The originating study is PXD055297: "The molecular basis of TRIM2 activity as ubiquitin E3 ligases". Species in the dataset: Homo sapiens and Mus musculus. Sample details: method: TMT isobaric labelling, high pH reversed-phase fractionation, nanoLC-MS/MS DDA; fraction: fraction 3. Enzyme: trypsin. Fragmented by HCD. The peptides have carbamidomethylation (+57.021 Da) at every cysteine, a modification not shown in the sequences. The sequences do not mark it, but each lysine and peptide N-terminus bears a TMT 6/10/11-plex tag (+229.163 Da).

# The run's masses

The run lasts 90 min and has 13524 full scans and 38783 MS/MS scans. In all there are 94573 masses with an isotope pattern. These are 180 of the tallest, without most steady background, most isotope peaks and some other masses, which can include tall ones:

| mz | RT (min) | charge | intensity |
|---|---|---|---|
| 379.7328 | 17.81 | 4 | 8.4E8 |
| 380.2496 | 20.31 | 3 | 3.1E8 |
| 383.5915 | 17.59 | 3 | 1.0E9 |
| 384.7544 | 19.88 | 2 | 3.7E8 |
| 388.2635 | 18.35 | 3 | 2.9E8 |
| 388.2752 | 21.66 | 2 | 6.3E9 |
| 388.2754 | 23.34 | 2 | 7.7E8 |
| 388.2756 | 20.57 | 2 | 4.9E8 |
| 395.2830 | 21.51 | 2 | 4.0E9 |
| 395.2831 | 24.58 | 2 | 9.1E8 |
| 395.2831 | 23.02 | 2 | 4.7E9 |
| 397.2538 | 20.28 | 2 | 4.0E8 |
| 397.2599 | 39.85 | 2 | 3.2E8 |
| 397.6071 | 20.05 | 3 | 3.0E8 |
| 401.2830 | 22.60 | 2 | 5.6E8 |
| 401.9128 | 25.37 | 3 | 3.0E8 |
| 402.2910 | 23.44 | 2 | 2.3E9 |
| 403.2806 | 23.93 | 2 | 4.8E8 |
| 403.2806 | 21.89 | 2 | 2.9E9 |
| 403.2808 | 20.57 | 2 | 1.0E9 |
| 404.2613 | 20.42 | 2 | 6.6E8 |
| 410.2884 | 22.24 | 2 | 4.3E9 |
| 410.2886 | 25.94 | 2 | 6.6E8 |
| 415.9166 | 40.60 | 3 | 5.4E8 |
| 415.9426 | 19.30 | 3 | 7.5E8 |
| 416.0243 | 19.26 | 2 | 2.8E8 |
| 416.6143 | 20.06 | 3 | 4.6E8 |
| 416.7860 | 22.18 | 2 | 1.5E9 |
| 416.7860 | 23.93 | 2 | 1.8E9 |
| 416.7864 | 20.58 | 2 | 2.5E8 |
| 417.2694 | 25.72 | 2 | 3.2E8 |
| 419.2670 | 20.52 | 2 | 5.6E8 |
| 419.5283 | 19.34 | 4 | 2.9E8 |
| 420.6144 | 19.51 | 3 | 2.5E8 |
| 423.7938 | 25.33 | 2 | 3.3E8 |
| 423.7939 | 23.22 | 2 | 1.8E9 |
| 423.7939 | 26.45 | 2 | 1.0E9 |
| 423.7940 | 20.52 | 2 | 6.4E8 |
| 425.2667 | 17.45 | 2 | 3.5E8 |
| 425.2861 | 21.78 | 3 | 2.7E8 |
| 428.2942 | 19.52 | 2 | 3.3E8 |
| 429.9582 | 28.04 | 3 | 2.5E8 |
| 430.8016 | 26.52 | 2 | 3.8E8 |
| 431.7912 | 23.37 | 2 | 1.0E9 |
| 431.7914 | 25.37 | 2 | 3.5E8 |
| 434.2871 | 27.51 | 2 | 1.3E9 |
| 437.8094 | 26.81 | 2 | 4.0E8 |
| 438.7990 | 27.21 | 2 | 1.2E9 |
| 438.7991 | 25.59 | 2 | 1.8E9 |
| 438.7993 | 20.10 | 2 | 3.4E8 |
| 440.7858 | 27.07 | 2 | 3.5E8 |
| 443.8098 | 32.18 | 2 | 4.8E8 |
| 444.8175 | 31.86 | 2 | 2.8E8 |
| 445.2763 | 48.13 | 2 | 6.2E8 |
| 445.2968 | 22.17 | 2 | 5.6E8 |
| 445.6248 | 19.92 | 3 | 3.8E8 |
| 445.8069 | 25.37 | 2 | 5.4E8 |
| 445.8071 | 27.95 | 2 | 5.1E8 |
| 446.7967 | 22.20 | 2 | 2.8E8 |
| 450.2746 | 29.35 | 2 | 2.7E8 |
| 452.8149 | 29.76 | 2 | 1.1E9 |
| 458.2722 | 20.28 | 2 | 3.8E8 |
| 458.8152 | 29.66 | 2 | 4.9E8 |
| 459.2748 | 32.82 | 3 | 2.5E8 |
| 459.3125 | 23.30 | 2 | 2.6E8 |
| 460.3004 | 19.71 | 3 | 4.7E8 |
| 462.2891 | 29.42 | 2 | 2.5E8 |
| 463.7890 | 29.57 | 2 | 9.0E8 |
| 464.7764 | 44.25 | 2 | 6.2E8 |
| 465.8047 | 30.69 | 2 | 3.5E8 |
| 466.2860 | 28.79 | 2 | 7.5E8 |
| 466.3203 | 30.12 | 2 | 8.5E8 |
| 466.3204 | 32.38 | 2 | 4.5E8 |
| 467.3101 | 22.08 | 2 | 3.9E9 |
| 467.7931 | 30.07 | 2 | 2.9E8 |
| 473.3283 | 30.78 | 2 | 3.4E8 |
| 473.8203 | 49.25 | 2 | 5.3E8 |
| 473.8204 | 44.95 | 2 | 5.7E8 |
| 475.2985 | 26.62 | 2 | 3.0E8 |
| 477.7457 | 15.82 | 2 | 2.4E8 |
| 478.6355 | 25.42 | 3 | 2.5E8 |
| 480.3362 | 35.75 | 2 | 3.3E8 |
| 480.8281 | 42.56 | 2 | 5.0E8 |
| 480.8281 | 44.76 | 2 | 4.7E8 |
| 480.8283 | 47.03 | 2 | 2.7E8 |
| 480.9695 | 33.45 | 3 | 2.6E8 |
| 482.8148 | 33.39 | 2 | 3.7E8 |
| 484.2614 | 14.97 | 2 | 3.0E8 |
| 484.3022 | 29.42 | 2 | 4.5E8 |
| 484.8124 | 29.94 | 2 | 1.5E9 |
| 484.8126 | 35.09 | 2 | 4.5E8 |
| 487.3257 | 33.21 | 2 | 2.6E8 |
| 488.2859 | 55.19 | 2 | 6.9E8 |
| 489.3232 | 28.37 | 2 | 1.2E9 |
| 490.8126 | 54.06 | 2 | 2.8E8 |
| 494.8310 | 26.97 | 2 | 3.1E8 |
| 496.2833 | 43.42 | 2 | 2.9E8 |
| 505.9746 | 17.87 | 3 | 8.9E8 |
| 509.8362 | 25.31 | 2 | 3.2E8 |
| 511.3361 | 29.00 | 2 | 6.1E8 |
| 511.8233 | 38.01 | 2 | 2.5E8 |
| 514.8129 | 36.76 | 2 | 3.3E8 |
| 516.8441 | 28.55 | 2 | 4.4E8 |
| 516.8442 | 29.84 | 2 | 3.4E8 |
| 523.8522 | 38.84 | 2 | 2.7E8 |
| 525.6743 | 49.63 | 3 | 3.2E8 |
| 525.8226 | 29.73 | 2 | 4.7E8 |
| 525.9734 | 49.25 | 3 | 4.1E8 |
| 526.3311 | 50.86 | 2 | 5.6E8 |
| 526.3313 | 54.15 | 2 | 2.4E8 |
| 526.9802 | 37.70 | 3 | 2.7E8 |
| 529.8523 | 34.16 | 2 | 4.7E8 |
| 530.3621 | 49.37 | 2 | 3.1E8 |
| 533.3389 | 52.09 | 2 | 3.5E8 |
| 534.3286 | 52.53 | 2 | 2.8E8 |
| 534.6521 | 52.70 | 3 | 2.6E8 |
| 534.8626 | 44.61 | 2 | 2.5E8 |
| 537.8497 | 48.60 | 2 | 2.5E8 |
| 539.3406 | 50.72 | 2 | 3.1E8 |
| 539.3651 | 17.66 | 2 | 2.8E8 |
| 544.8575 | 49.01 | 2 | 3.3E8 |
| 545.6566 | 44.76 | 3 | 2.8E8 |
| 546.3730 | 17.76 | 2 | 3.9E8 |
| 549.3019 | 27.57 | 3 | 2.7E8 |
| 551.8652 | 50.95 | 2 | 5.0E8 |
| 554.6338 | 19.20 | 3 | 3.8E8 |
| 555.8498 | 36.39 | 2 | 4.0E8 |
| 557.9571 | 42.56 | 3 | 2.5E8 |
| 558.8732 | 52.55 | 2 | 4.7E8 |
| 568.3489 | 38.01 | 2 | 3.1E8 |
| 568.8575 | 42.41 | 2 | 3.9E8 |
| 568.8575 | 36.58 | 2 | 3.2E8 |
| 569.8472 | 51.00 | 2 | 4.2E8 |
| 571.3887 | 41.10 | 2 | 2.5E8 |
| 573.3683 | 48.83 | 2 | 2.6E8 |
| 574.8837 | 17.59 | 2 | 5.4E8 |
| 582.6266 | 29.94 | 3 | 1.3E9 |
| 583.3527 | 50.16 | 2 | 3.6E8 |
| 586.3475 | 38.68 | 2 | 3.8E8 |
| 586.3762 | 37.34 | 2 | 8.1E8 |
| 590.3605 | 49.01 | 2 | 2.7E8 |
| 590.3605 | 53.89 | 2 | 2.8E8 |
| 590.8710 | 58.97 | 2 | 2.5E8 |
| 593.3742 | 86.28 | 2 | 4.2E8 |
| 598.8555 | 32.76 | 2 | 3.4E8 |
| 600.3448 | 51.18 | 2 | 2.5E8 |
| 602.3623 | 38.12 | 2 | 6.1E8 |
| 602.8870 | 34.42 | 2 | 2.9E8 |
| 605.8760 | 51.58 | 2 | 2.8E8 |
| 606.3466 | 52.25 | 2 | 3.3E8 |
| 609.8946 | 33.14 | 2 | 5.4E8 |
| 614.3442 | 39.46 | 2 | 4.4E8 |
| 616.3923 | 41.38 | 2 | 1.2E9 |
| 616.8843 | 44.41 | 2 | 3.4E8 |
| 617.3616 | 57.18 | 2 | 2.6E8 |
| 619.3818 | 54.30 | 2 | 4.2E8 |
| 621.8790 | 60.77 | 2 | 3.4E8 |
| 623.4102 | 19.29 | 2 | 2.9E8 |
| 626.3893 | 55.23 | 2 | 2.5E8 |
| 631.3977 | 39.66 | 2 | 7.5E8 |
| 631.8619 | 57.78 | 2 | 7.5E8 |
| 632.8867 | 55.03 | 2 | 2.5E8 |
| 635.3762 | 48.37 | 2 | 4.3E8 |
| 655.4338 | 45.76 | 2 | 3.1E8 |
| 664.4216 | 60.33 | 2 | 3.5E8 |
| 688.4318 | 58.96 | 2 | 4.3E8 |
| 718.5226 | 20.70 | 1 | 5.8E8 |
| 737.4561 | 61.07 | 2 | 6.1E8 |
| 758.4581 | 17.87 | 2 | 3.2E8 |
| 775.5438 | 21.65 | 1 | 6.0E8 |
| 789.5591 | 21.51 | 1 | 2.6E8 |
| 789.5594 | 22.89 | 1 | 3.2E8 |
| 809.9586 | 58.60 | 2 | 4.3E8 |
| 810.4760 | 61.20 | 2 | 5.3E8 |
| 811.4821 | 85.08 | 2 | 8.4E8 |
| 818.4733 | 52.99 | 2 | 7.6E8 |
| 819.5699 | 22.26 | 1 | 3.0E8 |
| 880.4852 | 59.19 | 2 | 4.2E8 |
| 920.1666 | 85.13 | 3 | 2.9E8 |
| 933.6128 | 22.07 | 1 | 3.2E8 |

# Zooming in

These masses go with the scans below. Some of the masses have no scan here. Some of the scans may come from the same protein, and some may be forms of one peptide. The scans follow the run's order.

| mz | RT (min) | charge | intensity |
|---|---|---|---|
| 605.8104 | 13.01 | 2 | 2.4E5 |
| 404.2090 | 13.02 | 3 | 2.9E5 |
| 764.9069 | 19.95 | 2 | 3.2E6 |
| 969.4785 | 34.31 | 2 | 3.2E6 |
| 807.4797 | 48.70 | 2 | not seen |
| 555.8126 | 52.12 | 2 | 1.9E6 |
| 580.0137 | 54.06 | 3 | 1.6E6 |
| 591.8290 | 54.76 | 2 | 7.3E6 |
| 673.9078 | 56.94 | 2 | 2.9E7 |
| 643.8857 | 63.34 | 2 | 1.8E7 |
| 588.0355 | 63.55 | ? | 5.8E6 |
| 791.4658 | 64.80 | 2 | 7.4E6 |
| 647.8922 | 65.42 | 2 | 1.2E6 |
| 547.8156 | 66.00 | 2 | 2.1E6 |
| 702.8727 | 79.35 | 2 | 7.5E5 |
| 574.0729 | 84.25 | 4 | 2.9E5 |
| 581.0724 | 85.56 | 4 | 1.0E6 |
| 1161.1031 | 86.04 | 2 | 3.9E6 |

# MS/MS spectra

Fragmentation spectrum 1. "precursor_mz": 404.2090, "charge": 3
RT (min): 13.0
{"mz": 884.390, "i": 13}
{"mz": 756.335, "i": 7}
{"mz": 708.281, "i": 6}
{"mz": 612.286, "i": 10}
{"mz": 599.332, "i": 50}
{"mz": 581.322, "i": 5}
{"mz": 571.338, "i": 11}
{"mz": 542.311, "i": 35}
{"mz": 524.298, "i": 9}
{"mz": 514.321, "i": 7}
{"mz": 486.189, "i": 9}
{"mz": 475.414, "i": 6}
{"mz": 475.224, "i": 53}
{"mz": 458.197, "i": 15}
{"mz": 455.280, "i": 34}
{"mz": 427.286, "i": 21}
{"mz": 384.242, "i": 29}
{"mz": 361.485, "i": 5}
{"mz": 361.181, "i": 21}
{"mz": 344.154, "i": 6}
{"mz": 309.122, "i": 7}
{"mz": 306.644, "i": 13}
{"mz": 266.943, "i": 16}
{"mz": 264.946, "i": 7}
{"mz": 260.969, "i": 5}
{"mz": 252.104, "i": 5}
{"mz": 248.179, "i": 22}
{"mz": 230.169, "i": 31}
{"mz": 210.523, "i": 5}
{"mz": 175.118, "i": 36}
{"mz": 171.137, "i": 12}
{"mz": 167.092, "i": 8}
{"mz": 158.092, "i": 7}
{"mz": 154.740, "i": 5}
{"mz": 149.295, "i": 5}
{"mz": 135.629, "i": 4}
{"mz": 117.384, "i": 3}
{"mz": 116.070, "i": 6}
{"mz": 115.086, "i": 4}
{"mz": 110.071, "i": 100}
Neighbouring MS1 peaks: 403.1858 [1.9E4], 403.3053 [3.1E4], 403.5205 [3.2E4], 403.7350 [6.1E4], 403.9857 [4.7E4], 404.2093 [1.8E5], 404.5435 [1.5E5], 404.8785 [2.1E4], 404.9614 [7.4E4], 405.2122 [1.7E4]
Matched peaks: 175.118 is y1 +R; 361.181 is y3 +GE; 475.224 is y4 +N; 612.286 is y5 +H; 306.644 is y5++; 756.335 is y7 +SG; 884.390 is y9 +GA; 384.242 is b2 +PG; 455.280 is b3 +A; 542.311 is b4 +S; 599.332 is b5 +G; 158.092 is y1-NH3; 344.154 is y3-NH3; 458.197 is y4-NH3; 524.298 is b4-H2O; 581.322 is b5-H2O; 427.286 is a3; 571.338 is a5; 110.071 is H immonium; 230.169 is whole tag
Call: PGASGHNGER
Match confidence: very high, 99%
Alternatives: none found

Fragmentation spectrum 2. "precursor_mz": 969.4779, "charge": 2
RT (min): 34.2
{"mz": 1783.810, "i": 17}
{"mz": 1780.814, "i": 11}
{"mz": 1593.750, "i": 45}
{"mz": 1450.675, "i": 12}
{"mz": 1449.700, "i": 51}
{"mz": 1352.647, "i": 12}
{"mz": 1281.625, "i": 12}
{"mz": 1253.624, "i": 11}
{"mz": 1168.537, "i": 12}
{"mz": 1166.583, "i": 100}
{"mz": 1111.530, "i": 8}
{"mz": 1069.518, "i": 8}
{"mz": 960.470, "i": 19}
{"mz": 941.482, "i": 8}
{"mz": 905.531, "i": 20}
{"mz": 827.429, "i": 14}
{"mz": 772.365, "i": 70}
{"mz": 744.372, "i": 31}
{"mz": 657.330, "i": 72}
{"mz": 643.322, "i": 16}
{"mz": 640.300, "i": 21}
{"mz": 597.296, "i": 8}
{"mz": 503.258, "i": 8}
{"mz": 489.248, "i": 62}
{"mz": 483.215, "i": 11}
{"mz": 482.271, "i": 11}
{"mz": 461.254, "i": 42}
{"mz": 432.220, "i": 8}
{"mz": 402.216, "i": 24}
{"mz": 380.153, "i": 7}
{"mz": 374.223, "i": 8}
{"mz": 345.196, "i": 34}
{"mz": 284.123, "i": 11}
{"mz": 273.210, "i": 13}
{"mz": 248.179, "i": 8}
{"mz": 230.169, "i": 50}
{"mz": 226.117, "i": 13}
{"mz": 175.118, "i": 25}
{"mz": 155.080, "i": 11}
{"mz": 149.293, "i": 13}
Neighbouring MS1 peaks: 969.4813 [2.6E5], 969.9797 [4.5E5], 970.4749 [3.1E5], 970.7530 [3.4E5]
Matched peaks: 175.118 is y1 +R; 432.220 is y4 +AGE; 503.258 is y5 +A; 657.330 is y7 +PG; 827.429 is y9 +GL; 941.482 is y10 +N; 1069.518 is y12 +GA; 1166.583 is y13 +P; 1352.647 is y15 +GE; 1449.700 is y16 +P; 1593.750 is y18 +GS; 345.196 is b1 +D; 402.216 is b2 +G; 489.248 is b3 +S; 643.322 is b5 +PG; 772.365 is b6 +E; 1111.530 is b10; 1168.537 is b11 +G; 1281.625 is b12 +L; 640.300 is y7-NH3; 374.223 is a2; 461.254 is a3; 744.372 is a6; 1253.624 is a12; 960.470 is parent-H2O++; 155.080 is internal-PG; 226.117 is internal-PGA; 284.123 is internal-PGE; 483.215 is internal-PGAAGE; 230.169 is whole tag
Call: DGSPGEPGANGLPGAAGER
Match confidence: very high, 99%
Alternatives: none found

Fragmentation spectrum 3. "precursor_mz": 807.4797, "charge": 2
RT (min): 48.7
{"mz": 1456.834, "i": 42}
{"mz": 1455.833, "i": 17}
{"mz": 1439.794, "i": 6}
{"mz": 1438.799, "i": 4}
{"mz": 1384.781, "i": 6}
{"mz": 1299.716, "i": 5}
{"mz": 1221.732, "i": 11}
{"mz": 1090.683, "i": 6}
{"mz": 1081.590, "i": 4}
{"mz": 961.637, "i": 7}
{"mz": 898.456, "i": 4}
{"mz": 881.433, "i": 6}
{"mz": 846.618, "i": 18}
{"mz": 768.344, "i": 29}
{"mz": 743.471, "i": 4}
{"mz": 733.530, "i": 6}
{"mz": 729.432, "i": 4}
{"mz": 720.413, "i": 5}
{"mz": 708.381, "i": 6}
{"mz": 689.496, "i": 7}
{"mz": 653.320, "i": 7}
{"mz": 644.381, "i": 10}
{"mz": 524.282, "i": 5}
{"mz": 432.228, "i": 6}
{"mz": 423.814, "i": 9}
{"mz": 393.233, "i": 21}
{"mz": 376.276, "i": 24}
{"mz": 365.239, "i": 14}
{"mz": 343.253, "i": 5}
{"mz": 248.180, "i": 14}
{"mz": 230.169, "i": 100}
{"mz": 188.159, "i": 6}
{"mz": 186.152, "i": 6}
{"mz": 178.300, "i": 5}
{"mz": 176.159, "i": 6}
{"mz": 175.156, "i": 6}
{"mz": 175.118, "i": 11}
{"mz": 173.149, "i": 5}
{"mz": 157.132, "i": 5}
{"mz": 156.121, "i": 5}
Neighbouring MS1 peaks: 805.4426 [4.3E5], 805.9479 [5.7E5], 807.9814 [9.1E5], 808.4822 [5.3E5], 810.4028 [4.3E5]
Matched peaks: 376.276 is y1 +K; 733.530 is y2 +K; 846.618 is y3 +L; 961.637 is y4 +D; 1090.683 is y5 +E; 1221.732 is y6 +M; 393.233 is b1 +Y; 524.282 is b2 +M; 653.320 is b3 +E; 768.344 is b4 +D; 881.433 is b5 +L; 365.239 is a1; 230.169 is whole tag
Call: YMEDLKK
Match confidence: very high, 99%
Alternatives: none found

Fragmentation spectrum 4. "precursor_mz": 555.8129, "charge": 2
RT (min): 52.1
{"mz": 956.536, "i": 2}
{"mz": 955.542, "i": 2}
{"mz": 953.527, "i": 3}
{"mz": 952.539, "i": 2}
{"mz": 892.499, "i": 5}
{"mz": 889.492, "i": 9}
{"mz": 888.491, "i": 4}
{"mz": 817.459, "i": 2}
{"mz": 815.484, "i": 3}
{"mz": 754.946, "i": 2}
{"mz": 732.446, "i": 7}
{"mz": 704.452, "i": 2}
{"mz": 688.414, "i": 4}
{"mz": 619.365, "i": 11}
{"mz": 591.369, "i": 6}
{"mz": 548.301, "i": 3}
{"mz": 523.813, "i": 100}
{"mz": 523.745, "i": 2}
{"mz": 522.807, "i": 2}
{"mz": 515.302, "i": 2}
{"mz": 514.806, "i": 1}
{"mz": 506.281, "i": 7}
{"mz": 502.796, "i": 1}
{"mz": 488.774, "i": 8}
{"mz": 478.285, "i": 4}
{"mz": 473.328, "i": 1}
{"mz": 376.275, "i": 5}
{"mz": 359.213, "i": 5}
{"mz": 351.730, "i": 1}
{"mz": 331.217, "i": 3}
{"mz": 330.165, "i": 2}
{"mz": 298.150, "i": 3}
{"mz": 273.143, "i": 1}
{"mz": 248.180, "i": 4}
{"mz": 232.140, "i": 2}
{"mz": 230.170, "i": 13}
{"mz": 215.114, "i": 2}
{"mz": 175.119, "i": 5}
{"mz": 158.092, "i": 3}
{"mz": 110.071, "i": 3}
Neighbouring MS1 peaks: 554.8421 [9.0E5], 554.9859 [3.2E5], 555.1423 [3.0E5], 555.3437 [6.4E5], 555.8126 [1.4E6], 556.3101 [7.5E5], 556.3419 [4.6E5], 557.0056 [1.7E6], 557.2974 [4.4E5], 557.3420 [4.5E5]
Matched peaks: 175.119 is y1 +R; 232.140 is y2 +G; 359.213 is b1 +E; 506.281 is b2 +F; 619.365 is b3 +I; 732.446 is b4 +L; 158.092 is y1-NH3; 215.114 is y2-NH3; 688.414 is y6-CH4SO; 815.484 is b5-CH4SO; 331.217 is a1; 478.285 is a2; 591.369 is a3; 704.452 is a4; 523.813 is parent-CH4SO++; 230.170 is whole tag
Call: EFILM[Oxidation]GR
Match confidence: very high, 99%
Alternatives: none found

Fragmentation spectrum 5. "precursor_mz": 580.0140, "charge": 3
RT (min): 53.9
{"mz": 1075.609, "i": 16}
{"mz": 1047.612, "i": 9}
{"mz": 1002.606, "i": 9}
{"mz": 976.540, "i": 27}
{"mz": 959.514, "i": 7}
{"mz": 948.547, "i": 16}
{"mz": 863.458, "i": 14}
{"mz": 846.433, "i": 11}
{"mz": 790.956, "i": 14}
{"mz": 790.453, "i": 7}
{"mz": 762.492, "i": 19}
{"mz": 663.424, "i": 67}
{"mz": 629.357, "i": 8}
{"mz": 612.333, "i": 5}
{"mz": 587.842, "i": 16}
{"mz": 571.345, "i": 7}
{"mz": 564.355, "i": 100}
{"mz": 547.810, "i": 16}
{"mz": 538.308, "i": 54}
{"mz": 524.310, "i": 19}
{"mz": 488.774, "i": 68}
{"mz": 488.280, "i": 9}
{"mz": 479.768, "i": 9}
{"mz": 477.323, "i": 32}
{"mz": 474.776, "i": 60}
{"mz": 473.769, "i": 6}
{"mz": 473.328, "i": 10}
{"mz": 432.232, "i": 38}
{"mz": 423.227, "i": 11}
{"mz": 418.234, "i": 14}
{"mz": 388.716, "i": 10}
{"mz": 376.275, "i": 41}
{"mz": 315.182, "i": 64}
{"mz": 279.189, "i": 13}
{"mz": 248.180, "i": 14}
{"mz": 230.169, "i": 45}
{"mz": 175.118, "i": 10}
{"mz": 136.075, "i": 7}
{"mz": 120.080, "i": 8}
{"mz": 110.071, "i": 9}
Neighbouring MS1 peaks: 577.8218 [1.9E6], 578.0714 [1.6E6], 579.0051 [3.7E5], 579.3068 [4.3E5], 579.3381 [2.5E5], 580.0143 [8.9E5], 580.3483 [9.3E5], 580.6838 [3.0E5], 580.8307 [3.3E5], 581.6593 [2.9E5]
Matched peaks: 376.275 is y1 +K; 477.323 is y2 +T; 564.355 is y3 +S; 663.424 is y4 +V; 762.492 is y5 +V; 629.357 is b3 +RQD; 315.182 is b3++; 388.716 is b4++ +F; 863.458 is b5 +S; 432.232 is b5++; 976.540 is b6 +L; 488.774 is b6++; 1075.609 is b7 +V; 538.308 is b7++; 587.842 is b8++ +V; 612.333 is b3-NH3; 846.433 is b5-NH3; 423.227 is b5-H2O++; 959.514 is b6-NH3; 479.768 is b6-H2O++; 948.547 is a6; 1047.612 is a7; 120.080 is F immonium; 230.169 is whole tag
Call: RQDFSLVVSTK
Match confidence: very high, 99%
Alternatives: none found

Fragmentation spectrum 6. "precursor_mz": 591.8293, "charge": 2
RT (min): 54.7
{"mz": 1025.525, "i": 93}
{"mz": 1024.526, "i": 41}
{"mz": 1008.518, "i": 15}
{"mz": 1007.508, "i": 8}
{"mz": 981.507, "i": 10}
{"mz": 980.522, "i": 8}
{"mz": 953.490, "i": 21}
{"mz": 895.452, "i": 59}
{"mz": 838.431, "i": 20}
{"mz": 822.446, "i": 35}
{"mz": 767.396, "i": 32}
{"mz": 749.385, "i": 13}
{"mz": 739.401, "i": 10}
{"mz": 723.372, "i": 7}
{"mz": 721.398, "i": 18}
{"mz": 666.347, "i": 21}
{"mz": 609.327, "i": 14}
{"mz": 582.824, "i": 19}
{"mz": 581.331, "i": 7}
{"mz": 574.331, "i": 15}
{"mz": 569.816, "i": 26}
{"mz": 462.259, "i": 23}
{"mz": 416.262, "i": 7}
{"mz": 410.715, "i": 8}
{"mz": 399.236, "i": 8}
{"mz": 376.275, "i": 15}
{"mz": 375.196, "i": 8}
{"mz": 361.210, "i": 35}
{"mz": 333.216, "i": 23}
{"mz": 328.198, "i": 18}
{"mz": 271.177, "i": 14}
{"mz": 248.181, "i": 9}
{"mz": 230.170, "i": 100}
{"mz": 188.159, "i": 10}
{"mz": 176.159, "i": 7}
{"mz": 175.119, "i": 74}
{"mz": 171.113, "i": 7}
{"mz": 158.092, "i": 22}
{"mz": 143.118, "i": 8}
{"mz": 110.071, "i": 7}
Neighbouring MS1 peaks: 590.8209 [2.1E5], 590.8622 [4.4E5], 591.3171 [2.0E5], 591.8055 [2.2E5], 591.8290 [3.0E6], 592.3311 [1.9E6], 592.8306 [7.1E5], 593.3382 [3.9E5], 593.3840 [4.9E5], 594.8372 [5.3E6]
Matched peaks: 175.119 is y1 +R; 416.262 is y4 +AGL; 574.331 is y6 +GT; 721.398 is y7 +F; 822.446 is y8 +T; 361.210 is b1 +M; 462.259 is b2 +T; 609.327 is b3 +F; 666.347 is b4 +G; 767.396 is b5 +T; 838.431 is b6 +A; 895.452 is b7 +G; 158.092 is y1-NH3; 271.177 is y2-NH3; 328.198 is y3-NH3; 399.236 is y4-NH3; 749.385 is b5-H2O; 333.216 is a1; 581.331 is a3; 739.401 is a5; 582.824 is parent-H2O++; 143.118 is internal-GL-CO; 171.113 is internal-GL; 230.170 is whole tag
Call: MTFGTAGLR
Match confidence: very high, 99%
Alternatives: none found

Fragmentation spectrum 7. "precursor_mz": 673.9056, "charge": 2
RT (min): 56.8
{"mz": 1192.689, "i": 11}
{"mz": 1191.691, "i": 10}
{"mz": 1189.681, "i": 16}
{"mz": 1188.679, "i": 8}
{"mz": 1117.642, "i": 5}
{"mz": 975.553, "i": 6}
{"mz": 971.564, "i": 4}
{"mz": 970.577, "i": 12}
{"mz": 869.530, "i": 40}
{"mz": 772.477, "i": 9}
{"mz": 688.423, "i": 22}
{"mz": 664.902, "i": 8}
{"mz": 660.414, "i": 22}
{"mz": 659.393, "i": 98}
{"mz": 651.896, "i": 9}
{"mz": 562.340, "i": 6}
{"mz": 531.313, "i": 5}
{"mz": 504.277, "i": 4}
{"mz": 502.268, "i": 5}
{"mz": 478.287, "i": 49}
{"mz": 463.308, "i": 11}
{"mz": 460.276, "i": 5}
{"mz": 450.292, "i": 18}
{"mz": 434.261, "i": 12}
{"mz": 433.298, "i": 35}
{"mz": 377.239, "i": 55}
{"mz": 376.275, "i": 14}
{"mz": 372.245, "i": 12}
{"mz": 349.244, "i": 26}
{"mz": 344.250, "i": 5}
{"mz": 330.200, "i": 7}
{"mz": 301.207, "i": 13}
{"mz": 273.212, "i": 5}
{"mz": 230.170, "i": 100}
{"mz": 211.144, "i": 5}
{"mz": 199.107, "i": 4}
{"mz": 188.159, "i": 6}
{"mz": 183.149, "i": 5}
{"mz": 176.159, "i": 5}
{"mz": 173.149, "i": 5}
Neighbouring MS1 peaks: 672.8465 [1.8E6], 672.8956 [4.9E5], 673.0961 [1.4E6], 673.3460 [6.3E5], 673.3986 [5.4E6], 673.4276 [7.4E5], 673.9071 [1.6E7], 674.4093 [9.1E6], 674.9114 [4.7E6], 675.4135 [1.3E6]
Matched peaks: 376.275 is y1 +K; 433.298 is y2 +G; 562.340 is y3 +E; 659.393 is y4 +P; 330.200 is y4++; 772.477 is y5 +L; 869.530 is y6 +P; 970.577 is y7 +T; 377.239 is b1 +F; 478.287 is b2 +T; 688.423 is b4 +PL; 460.276 is b2-H2O; 349.244 is a1; 450.292 is a2; 664.902 is parent-H2O++; 183.149 is internal-PL-CO; 199.107 is internal-TP; 211.144 is internal-PL; 230.170 is whole tag
Call: FTPLPEGK
Match confidence: very high, 99%
Alternatives: none found

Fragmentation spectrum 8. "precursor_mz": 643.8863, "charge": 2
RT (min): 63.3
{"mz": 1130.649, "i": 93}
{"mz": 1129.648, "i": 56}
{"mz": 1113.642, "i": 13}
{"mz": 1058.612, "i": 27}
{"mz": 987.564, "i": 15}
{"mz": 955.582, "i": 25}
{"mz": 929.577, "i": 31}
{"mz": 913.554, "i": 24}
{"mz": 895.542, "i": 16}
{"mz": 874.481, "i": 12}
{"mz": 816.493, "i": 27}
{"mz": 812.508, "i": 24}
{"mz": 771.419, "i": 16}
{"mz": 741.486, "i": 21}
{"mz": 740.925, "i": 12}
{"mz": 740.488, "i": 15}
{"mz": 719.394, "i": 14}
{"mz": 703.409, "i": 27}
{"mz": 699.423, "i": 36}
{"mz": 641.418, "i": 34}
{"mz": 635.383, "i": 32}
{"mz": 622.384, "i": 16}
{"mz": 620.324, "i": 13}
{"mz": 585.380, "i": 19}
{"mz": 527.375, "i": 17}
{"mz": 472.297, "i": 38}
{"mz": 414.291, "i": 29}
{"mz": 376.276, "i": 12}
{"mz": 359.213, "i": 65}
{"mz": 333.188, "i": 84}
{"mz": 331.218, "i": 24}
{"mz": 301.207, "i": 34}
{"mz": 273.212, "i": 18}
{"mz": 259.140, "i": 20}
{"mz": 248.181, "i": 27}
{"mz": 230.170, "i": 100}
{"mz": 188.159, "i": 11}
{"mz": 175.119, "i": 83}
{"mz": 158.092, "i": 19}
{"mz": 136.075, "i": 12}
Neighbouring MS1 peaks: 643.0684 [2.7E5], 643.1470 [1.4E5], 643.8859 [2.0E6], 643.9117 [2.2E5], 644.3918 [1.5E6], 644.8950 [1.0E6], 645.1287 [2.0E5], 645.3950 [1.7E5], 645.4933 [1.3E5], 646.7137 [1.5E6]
Matched peaks: 175.119 is y1 +R; 333.188 is y3 +SA; 301.207 is b1 +A; 414.291 is b2 +L; 527.375 is b3 +L; 641.418 is b4 +N; 740.488 is b5 +V; 158.092 is y1-NH3; 273.212 is a1; 230.170 is whole tag
Call: ALLNVVDSAR
Match confidence: very high, 99%
Alternatives: none found

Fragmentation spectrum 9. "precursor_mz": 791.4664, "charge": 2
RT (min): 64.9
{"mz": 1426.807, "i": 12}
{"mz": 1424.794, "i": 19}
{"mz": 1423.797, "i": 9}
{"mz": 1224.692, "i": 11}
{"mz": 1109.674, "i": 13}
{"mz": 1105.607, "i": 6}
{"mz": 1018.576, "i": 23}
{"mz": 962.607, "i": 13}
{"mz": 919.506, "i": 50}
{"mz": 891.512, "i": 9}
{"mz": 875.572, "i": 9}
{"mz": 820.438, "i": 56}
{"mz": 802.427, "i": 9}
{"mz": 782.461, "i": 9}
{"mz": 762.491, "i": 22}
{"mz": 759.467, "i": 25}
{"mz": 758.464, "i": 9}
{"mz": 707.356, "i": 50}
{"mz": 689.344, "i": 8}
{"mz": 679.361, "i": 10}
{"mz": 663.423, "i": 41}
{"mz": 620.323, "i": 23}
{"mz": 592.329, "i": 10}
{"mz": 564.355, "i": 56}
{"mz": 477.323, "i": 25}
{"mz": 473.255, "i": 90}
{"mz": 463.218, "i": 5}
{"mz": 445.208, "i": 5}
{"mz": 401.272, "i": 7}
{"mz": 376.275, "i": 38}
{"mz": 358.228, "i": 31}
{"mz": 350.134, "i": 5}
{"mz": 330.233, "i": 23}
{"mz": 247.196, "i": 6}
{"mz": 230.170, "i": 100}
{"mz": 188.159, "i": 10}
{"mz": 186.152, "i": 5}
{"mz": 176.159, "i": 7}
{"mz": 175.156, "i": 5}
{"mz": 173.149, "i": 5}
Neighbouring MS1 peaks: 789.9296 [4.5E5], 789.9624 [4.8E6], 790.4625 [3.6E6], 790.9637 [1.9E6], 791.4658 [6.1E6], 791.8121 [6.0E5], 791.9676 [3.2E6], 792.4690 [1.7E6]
Against scan 5, the neutral mass is about 156.10 Da lighter. Shared peaks include that scan's y1, y2, y3, y4 and y5. Shifted by that mass: that scan's b3 to 473.255 (b2 here), b5 to 707.356 (b4 here), b6 to 820.438 (b5 here), b7 to 919.506 (b6 here).
Matched peaks: 376.275 is y1 +K; 477.323 is y2 +T; 564.355 is y3 +S; 663.423 is y4 +V; 762.491 is y5 +V; 875.572 is y6 +L; 962.607 is y7 +S; 1109.674 is y8 +F; 1224.692 is y9 +D; 358.228 is b1 +Q; 473.255 is b2 +D; 620.323 is b3 +F; 707.356 is b4 +S; 820.438 is b5 +L; 919.506 is b6 +V; 1018.576 is b7 +V; 1105.607 is b8 +S; 689.344 is b4-H2O; 802.427 is b5-H2O; 330.233 is a1; 592.329 is a3; 679.361 is a4; 891.512 is a6; 782.461 is parent-H2O++; 350.134 is internal-DFS; 463.218 is internal-DFSL; 230.170 is whole tag
Call: QDFSLVVSTK
Match confidence: very high, 99%
Alternatives: none found

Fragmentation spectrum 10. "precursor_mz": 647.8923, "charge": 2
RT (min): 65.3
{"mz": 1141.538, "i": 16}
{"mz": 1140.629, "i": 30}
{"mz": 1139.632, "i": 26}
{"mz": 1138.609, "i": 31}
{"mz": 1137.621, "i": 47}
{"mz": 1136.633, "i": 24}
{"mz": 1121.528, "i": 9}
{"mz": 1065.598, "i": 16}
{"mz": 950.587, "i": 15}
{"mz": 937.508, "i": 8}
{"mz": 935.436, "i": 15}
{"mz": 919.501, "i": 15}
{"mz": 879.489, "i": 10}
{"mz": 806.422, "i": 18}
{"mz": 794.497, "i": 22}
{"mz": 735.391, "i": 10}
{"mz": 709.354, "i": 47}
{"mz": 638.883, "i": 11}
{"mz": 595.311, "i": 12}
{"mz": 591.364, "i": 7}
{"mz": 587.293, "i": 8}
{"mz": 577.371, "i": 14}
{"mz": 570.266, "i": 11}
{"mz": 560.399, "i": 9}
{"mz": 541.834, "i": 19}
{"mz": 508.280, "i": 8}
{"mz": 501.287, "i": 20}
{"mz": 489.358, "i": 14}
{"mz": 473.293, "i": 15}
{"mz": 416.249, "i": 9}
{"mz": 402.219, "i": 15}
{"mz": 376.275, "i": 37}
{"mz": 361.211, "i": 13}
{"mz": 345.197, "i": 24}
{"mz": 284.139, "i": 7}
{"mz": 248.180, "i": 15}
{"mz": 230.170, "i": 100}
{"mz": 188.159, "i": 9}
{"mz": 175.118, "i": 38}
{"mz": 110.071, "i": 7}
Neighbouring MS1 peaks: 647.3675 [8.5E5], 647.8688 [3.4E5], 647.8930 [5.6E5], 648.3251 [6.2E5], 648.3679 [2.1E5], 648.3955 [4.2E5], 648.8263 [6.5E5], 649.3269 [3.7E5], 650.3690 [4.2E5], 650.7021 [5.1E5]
Matched peaks: 376.275 is y1 +K; 489.358 is y2 +L; 560.399 is y3 +A; 794.497 is y5 +FS; 950.587 is y7 +GV; 345.197 is b1 +D; 402.219 is b2 +G; 501.287 is b3 +V; 735.391 is b5 +FS; 806.422 is b6 +A; 919.501 is b7 +L; 473.293 is a3; 638.883 is parent-H2O++; 230.170 is whole tag
Call: DGVFSALK
Match confidence: very high, 99%
Alternatives: none found

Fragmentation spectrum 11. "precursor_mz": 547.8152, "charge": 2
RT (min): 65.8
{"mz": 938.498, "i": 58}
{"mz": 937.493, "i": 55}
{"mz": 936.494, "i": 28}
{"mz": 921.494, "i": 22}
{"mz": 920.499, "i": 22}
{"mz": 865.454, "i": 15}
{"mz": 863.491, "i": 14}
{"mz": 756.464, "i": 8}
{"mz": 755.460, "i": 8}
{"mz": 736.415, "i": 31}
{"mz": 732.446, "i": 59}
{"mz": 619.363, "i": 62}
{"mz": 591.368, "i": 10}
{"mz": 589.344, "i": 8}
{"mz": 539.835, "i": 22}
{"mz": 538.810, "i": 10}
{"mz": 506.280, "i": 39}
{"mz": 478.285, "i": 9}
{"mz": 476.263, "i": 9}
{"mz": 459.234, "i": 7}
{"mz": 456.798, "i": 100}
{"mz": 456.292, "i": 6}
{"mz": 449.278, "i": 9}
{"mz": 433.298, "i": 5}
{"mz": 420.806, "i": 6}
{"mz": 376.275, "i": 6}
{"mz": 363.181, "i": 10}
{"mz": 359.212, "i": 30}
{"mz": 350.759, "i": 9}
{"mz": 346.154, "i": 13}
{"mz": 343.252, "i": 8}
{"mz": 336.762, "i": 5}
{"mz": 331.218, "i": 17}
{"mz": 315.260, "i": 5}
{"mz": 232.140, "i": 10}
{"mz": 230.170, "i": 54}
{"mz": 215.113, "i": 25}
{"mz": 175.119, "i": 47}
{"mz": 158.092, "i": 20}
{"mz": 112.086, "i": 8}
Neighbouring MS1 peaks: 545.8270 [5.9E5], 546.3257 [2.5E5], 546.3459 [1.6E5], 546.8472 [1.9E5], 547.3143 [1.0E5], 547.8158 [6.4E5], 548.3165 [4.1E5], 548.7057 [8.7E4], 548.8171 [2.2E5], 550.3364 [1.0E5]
Compared with scan 4, this peptide measures about 16.00 Da lighter. The peaks in common include that scan's b1, b2, b3, b4, y1 and y2.
Matched peaks: 175.119 is y1 +R; 232.140 is y2 +G; 363.181 is y3 +M; 476.263 is y4 +L; 589.344 is y5 +I; 736.415 is y6 +F; 359.212 is b1 +E; 506.280 is b2 +F; 619.363 is b3 +I; 732.446 is b4 +L; 863.491 is b5 +M; 158.092 is y1-NH3; 215.113 is y2-NH3; 346.154 is y3-NH3; 459.234 is y4-NH3; 331.218 is a1; 478.285 is a2; 591.368 is a3; 538.810 is parent-H2O++; 112.086 is R-NH3 immonium; 230.170 is whole tag
Call: EFILMGR
Match confidence: very high, 99%
Alternatives: none found

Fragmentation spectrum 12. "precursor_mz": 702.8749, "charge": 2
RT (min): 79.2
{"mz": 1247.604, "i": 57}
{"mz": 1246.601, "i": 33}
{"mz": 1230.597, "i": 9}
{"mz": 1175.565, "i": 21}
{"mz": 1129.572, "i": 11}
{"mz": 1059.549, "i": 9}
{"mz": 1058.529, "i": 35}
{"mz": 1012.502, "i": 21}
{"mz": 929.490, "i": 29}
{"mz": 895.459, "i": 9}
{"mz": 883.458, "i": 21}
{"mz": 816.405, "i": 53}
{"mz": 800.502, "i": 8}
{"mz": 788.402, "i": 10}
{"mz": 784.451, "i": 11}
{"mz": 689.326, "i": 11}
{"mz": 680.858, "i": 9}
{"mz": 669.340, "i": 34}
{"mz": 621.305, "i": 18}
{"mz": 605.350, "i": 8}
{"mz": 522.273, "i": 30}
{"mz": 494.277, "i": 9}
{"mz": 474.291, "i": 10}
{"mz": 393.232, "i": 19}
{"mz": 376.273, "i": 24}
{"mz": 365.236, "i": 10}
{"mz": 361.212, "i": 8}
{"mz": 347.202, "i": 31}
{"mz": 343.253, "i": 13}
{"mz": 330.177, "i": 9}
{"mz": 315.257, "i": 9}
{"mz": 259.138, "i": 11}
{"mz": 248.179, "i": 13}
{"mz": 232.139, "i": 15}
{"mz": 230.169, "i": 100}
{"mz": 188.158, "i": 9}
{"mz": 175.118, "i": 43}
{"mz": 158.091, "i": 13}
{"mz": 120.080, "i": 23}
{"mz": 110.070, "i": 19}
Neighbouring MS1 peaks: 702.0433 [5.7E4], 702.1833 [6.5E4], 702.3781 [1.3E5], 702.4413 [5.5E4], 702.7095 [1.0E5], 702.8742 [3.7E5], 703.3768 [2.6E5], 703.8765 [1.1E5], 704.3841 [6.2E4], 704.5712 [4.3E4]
Matched peaks: 175.118 is y1 +R; 347.202 is y3 +AT; 883.458 is y7; 1012.502 is y8 +E; 393.232 is b1 +Y; 522.273 is b2 +E; 669.340 is b3 +F; 816.405 is b4 +F; 929.490 is b5 +L; 1058.529 is b6 +E; 1129.572 is b7 +A; 158.091 is y1-NH3; 259.138 is y2-NH3; 330.177 is y3-NH3; 365.236 is a1; 494.277 is a2; 120.080 is F immonium; 230.169 is whole tag
Call: YEFFLEATR
Match confidence: very high, 99%
Alternatives: none found

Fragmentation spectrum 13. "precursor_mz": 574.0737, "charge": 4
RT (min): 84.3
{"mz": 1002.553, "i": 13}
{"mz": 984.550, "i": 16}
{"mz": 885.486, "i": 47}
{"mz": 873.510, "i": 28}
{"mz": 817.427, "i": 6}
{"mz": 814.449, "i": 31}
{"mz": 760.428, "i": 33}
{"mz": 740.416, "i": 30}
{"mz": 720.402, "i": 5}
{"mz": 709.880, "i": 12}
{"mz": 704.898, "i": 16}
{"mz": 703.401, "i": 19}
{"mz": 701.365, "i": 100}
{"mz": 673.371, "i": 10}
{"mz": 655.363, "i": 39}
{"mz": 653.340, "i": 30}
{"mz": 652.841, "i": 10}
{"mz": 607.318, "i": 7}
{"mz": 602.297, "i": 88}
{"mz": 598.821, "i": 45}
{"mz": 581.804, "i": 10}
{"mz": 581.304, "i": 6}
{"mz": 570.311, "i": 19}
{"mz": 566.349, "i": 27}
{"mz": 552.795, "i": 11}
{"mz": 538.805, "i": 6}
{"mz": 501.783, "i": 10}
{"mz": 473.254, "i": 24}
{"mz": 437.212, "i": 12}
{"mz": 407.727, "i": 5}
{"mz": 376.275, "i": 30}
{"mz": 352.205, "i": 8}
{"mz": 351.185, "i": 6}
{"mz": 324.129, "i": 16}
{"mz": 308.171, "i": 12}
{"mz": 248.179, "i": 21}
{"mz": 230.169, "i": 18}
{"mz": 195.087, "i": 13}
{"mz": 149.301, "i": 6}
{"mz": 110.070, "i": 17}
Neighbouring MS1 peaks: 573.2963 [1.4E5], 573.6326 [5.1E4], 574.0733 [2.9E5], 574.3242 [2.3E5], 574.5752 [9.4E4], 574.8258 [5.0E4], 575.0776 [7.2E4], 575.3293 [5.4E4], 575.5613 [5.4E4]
Matched peaks: 376.275 is y1 +K; 566.349 is y2 +W[Trp->Kynurenin]; 703.401 is y3 +H; 352.205 is y3++; 760.428 is y4 +G; 873.510 is y5 +L; 1002.553 is y6 +E; 501.783 is y6++; 570.311 is y7++ +H; 598.821 is y8++ +G; 655.363 is y9++ +L; 704.898 is y10++ +V; 740.416 is y11++ +A; 473.254 is b2 +NE; 602.297 is b3 +E; 701.365 is b4 +V; 814.449 is b5 +L; 885.486 is b6 +A; 984.550 is b7 +V; 673.371 is a4; 195.087 is internal-GH; 308.171 is internal-LGH; 324.129 is internal-GHE; 437.212 is internal-LGHE; 110.070 is H immonium; 230.169 is whole tag
Call: NEEVLAVLGHELGHW[Trp->Kynurenin]K
Match confidence: high, 90%
Alternatives: none found

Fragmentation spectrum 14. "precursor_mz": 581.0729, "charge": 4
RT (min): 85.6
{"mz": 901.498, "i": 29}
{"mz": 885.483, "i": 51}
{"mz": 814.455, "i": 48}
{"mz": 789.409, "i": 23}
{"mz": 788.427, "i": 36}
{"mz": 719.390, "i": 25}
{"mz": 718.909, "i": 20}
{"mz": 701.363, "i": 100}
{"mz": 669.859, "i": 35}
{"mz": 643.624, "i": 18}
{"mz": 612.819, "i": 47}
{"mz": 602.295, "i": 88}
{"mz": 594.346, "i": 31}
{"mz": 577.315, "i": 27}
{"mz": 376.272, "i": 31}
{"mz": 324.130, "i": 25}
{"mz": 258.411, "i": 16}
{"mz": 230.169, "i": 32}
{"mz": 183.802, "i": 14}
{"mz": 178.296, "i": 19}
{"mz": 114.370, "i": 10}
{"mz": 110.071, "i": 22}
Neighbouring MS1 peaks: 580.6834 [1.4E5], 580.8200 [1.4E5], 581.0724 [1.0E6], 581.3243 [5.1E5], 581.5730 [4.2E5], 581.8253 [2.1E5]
Relative to scan 13, the neutral mass is about 28.00 Da heavier. Shared peaks include that scan's b3, b4, b5, b6 and y1. Moved by the same mass, divided by the ion's charge: that scan's y2 to 594.346, y4 to 788.427, y5 to 901.498, y8++ to 612.819, y10++ to 718.909.
Matched peaks: 376.272 is y1 +K; 594.346 is y2 +W[Dioxidation]; 788.427 is y4 +GH; 901.498 is y5 +L; 612.819 is y8++ +GHE; 718.909 is y10++ +VL; 602.295 is b3 +NEE; 701.363 is b4 +V; 814.455 is b5 +L; 885.483 is b6 +A; 577.315 is y2-NH3; 324.130 is internal-GHE; 110.071 is H immonium; 230.169 is whole tag
Call: NEEVLAVLGHELGHW[Dioxidation]K
Match confidence: high, 90%
Alternatives: none found

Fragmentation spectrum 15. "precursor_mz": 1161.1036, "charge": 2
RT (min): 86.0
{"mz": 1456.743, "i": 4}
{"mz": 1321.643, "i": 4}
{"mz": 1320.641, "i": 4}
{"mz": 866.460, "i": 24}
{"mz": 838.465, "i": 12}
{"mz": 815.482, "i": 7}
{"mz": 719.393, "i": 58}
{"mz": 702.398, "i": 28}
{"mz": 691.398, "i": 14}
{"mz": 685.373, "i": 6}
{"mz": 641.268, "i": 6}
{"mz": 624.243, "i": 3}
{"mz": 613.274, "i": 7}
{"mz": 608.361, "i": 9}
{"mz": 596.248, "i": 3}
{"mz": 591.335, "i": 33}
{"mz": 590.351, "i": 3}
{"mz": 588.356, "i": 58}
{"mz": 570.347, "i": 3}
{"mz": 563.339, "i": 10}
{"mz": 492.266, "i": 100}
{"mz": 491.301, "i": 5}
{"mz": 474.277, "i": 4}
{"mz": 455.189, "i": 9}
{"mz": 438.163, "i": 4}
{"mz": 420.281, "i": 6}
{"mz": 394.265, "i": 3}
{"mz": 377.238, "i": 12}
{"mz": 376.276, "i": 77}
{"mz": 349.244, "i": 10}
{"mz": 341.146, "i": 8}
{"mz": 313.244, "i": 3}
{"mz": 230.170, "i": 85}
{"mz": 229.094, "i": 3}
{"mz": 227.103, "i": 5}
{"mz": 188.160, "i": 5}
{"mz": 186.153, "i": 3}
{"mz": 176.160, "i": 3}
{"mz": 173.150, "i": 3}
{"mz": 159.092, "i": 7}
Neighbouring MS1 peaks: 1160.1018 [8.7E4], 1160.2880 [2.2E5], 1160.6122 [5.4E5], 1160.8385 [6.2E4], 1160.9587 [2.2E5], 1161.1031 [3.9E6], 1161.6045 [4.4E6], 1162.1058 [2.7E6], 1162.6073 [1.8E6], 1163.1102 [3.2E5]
Matched peaks: 376.276 is y1 +K; 491.301 is y2 +D; 588.356 is y3 +P; 702.398 is y4 +N; 815.482 is y5 +I; 377.238 is b1 +F; 492.266 is b2 +D; 591.335 is b3 +V; 719.393 is b4 +Q; 866.460 is b5 +F; 1320.641 is b9; 474.277 is y2-NH3; 570.347 is y3-H2O; 685.373 is y4-NH3; 349.244 is a1; 563.339 is a3; 691.398 is a4; 838.465 is a5; 227.103 is internal-PE; 229.094 is internal-NN; 341.146 is internal-PEN; 455.189 is internal-PENN; 641.268 is internal-PENNW; 159.092 is W immonium; 230.170 is whole tag; 1321.643 is b9 isotope
Call: FDVQFPENNWINPDK
Match confidence: very high, 99%
Alternatives: none found

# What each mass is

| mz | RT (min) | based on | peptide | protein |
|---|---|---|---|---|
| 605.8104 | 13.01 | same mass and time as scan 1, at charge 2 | PGASGHNGER | Col3a1 |
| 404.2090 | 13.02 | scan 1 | PGASGHNGER | Col3a1 |
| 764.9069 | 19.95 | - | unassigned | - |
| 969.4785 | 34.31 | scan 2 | DGSPGEPGANGLPGAAGER | Col3a1 |
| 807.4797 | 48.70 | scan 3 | YMEDLKK | Pgm2l1 |
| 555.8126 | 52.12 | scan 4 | EFILM[Oxidation]GR | Pmpca |
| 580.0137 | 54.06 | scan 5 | RQDFSLVVSTK | Vangl2 |
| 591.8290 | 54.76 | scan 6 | MTFGTAGLR | Pgm2l1 |
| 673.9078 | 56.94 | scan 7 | FTPLPEGK | Zmpste24 |
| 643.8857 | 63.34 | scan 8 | ALLNVVDSAR | Pld3 |
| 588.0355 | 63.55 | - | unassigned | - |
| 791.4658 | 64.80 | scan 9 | QDFSLVVSTK | Vangl2 |
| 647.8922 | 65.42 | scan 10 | DGVFSALK | Fbxo38 |
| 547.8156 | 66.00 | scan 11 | EFILMGR | Pmpca |
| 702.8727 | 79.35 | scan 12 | YEFFLEATR | Fbxo38 |
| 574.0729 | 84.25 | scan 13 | NEEVLAVLGHELGHW[Trp->Kynurenin]K | Zmpste24 |
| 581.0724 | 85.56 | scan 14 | NEEVLAVLGHELGHW[Dioxidation]K | Zmpste24 |
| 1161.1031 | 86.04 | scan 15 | FDVQFPENNWINPDK | Dnaja2 |

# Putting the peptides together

- Scans 1 and 2: 2 peptides of Collagen alpha-1(III) chain (Col3a1, P08121). These scans cover residues 466-484 and 982-991 of its 1464 residues.
- Scans 3 and 6: 2 peptides of Glucose 1,6-bisphosphate synthase (Pgm2l1, Q8CAA7). These scans cover residues 65-73 and 239-245 of its 621 residues.
- Scans 5 and 9: 2 peptides of Vang-like protein 2 (Vangl2, Q91ZD4). These scans cover residues 482-492 of its 521 residues.
- Scans 7, 13 and 14: 2 peptides of CAAX prenyl protease 1 homolog (Zmpste24, Q80W54). These scans cover residues 226-233 and 326-341 of its 475 residues.
- Scans 10 and 12: 2 peptides of F-box only protein 38 (Fbxo38, Q8BMI0). These scans cover residues 334-341 and 1068-1076 of its 1194 residues.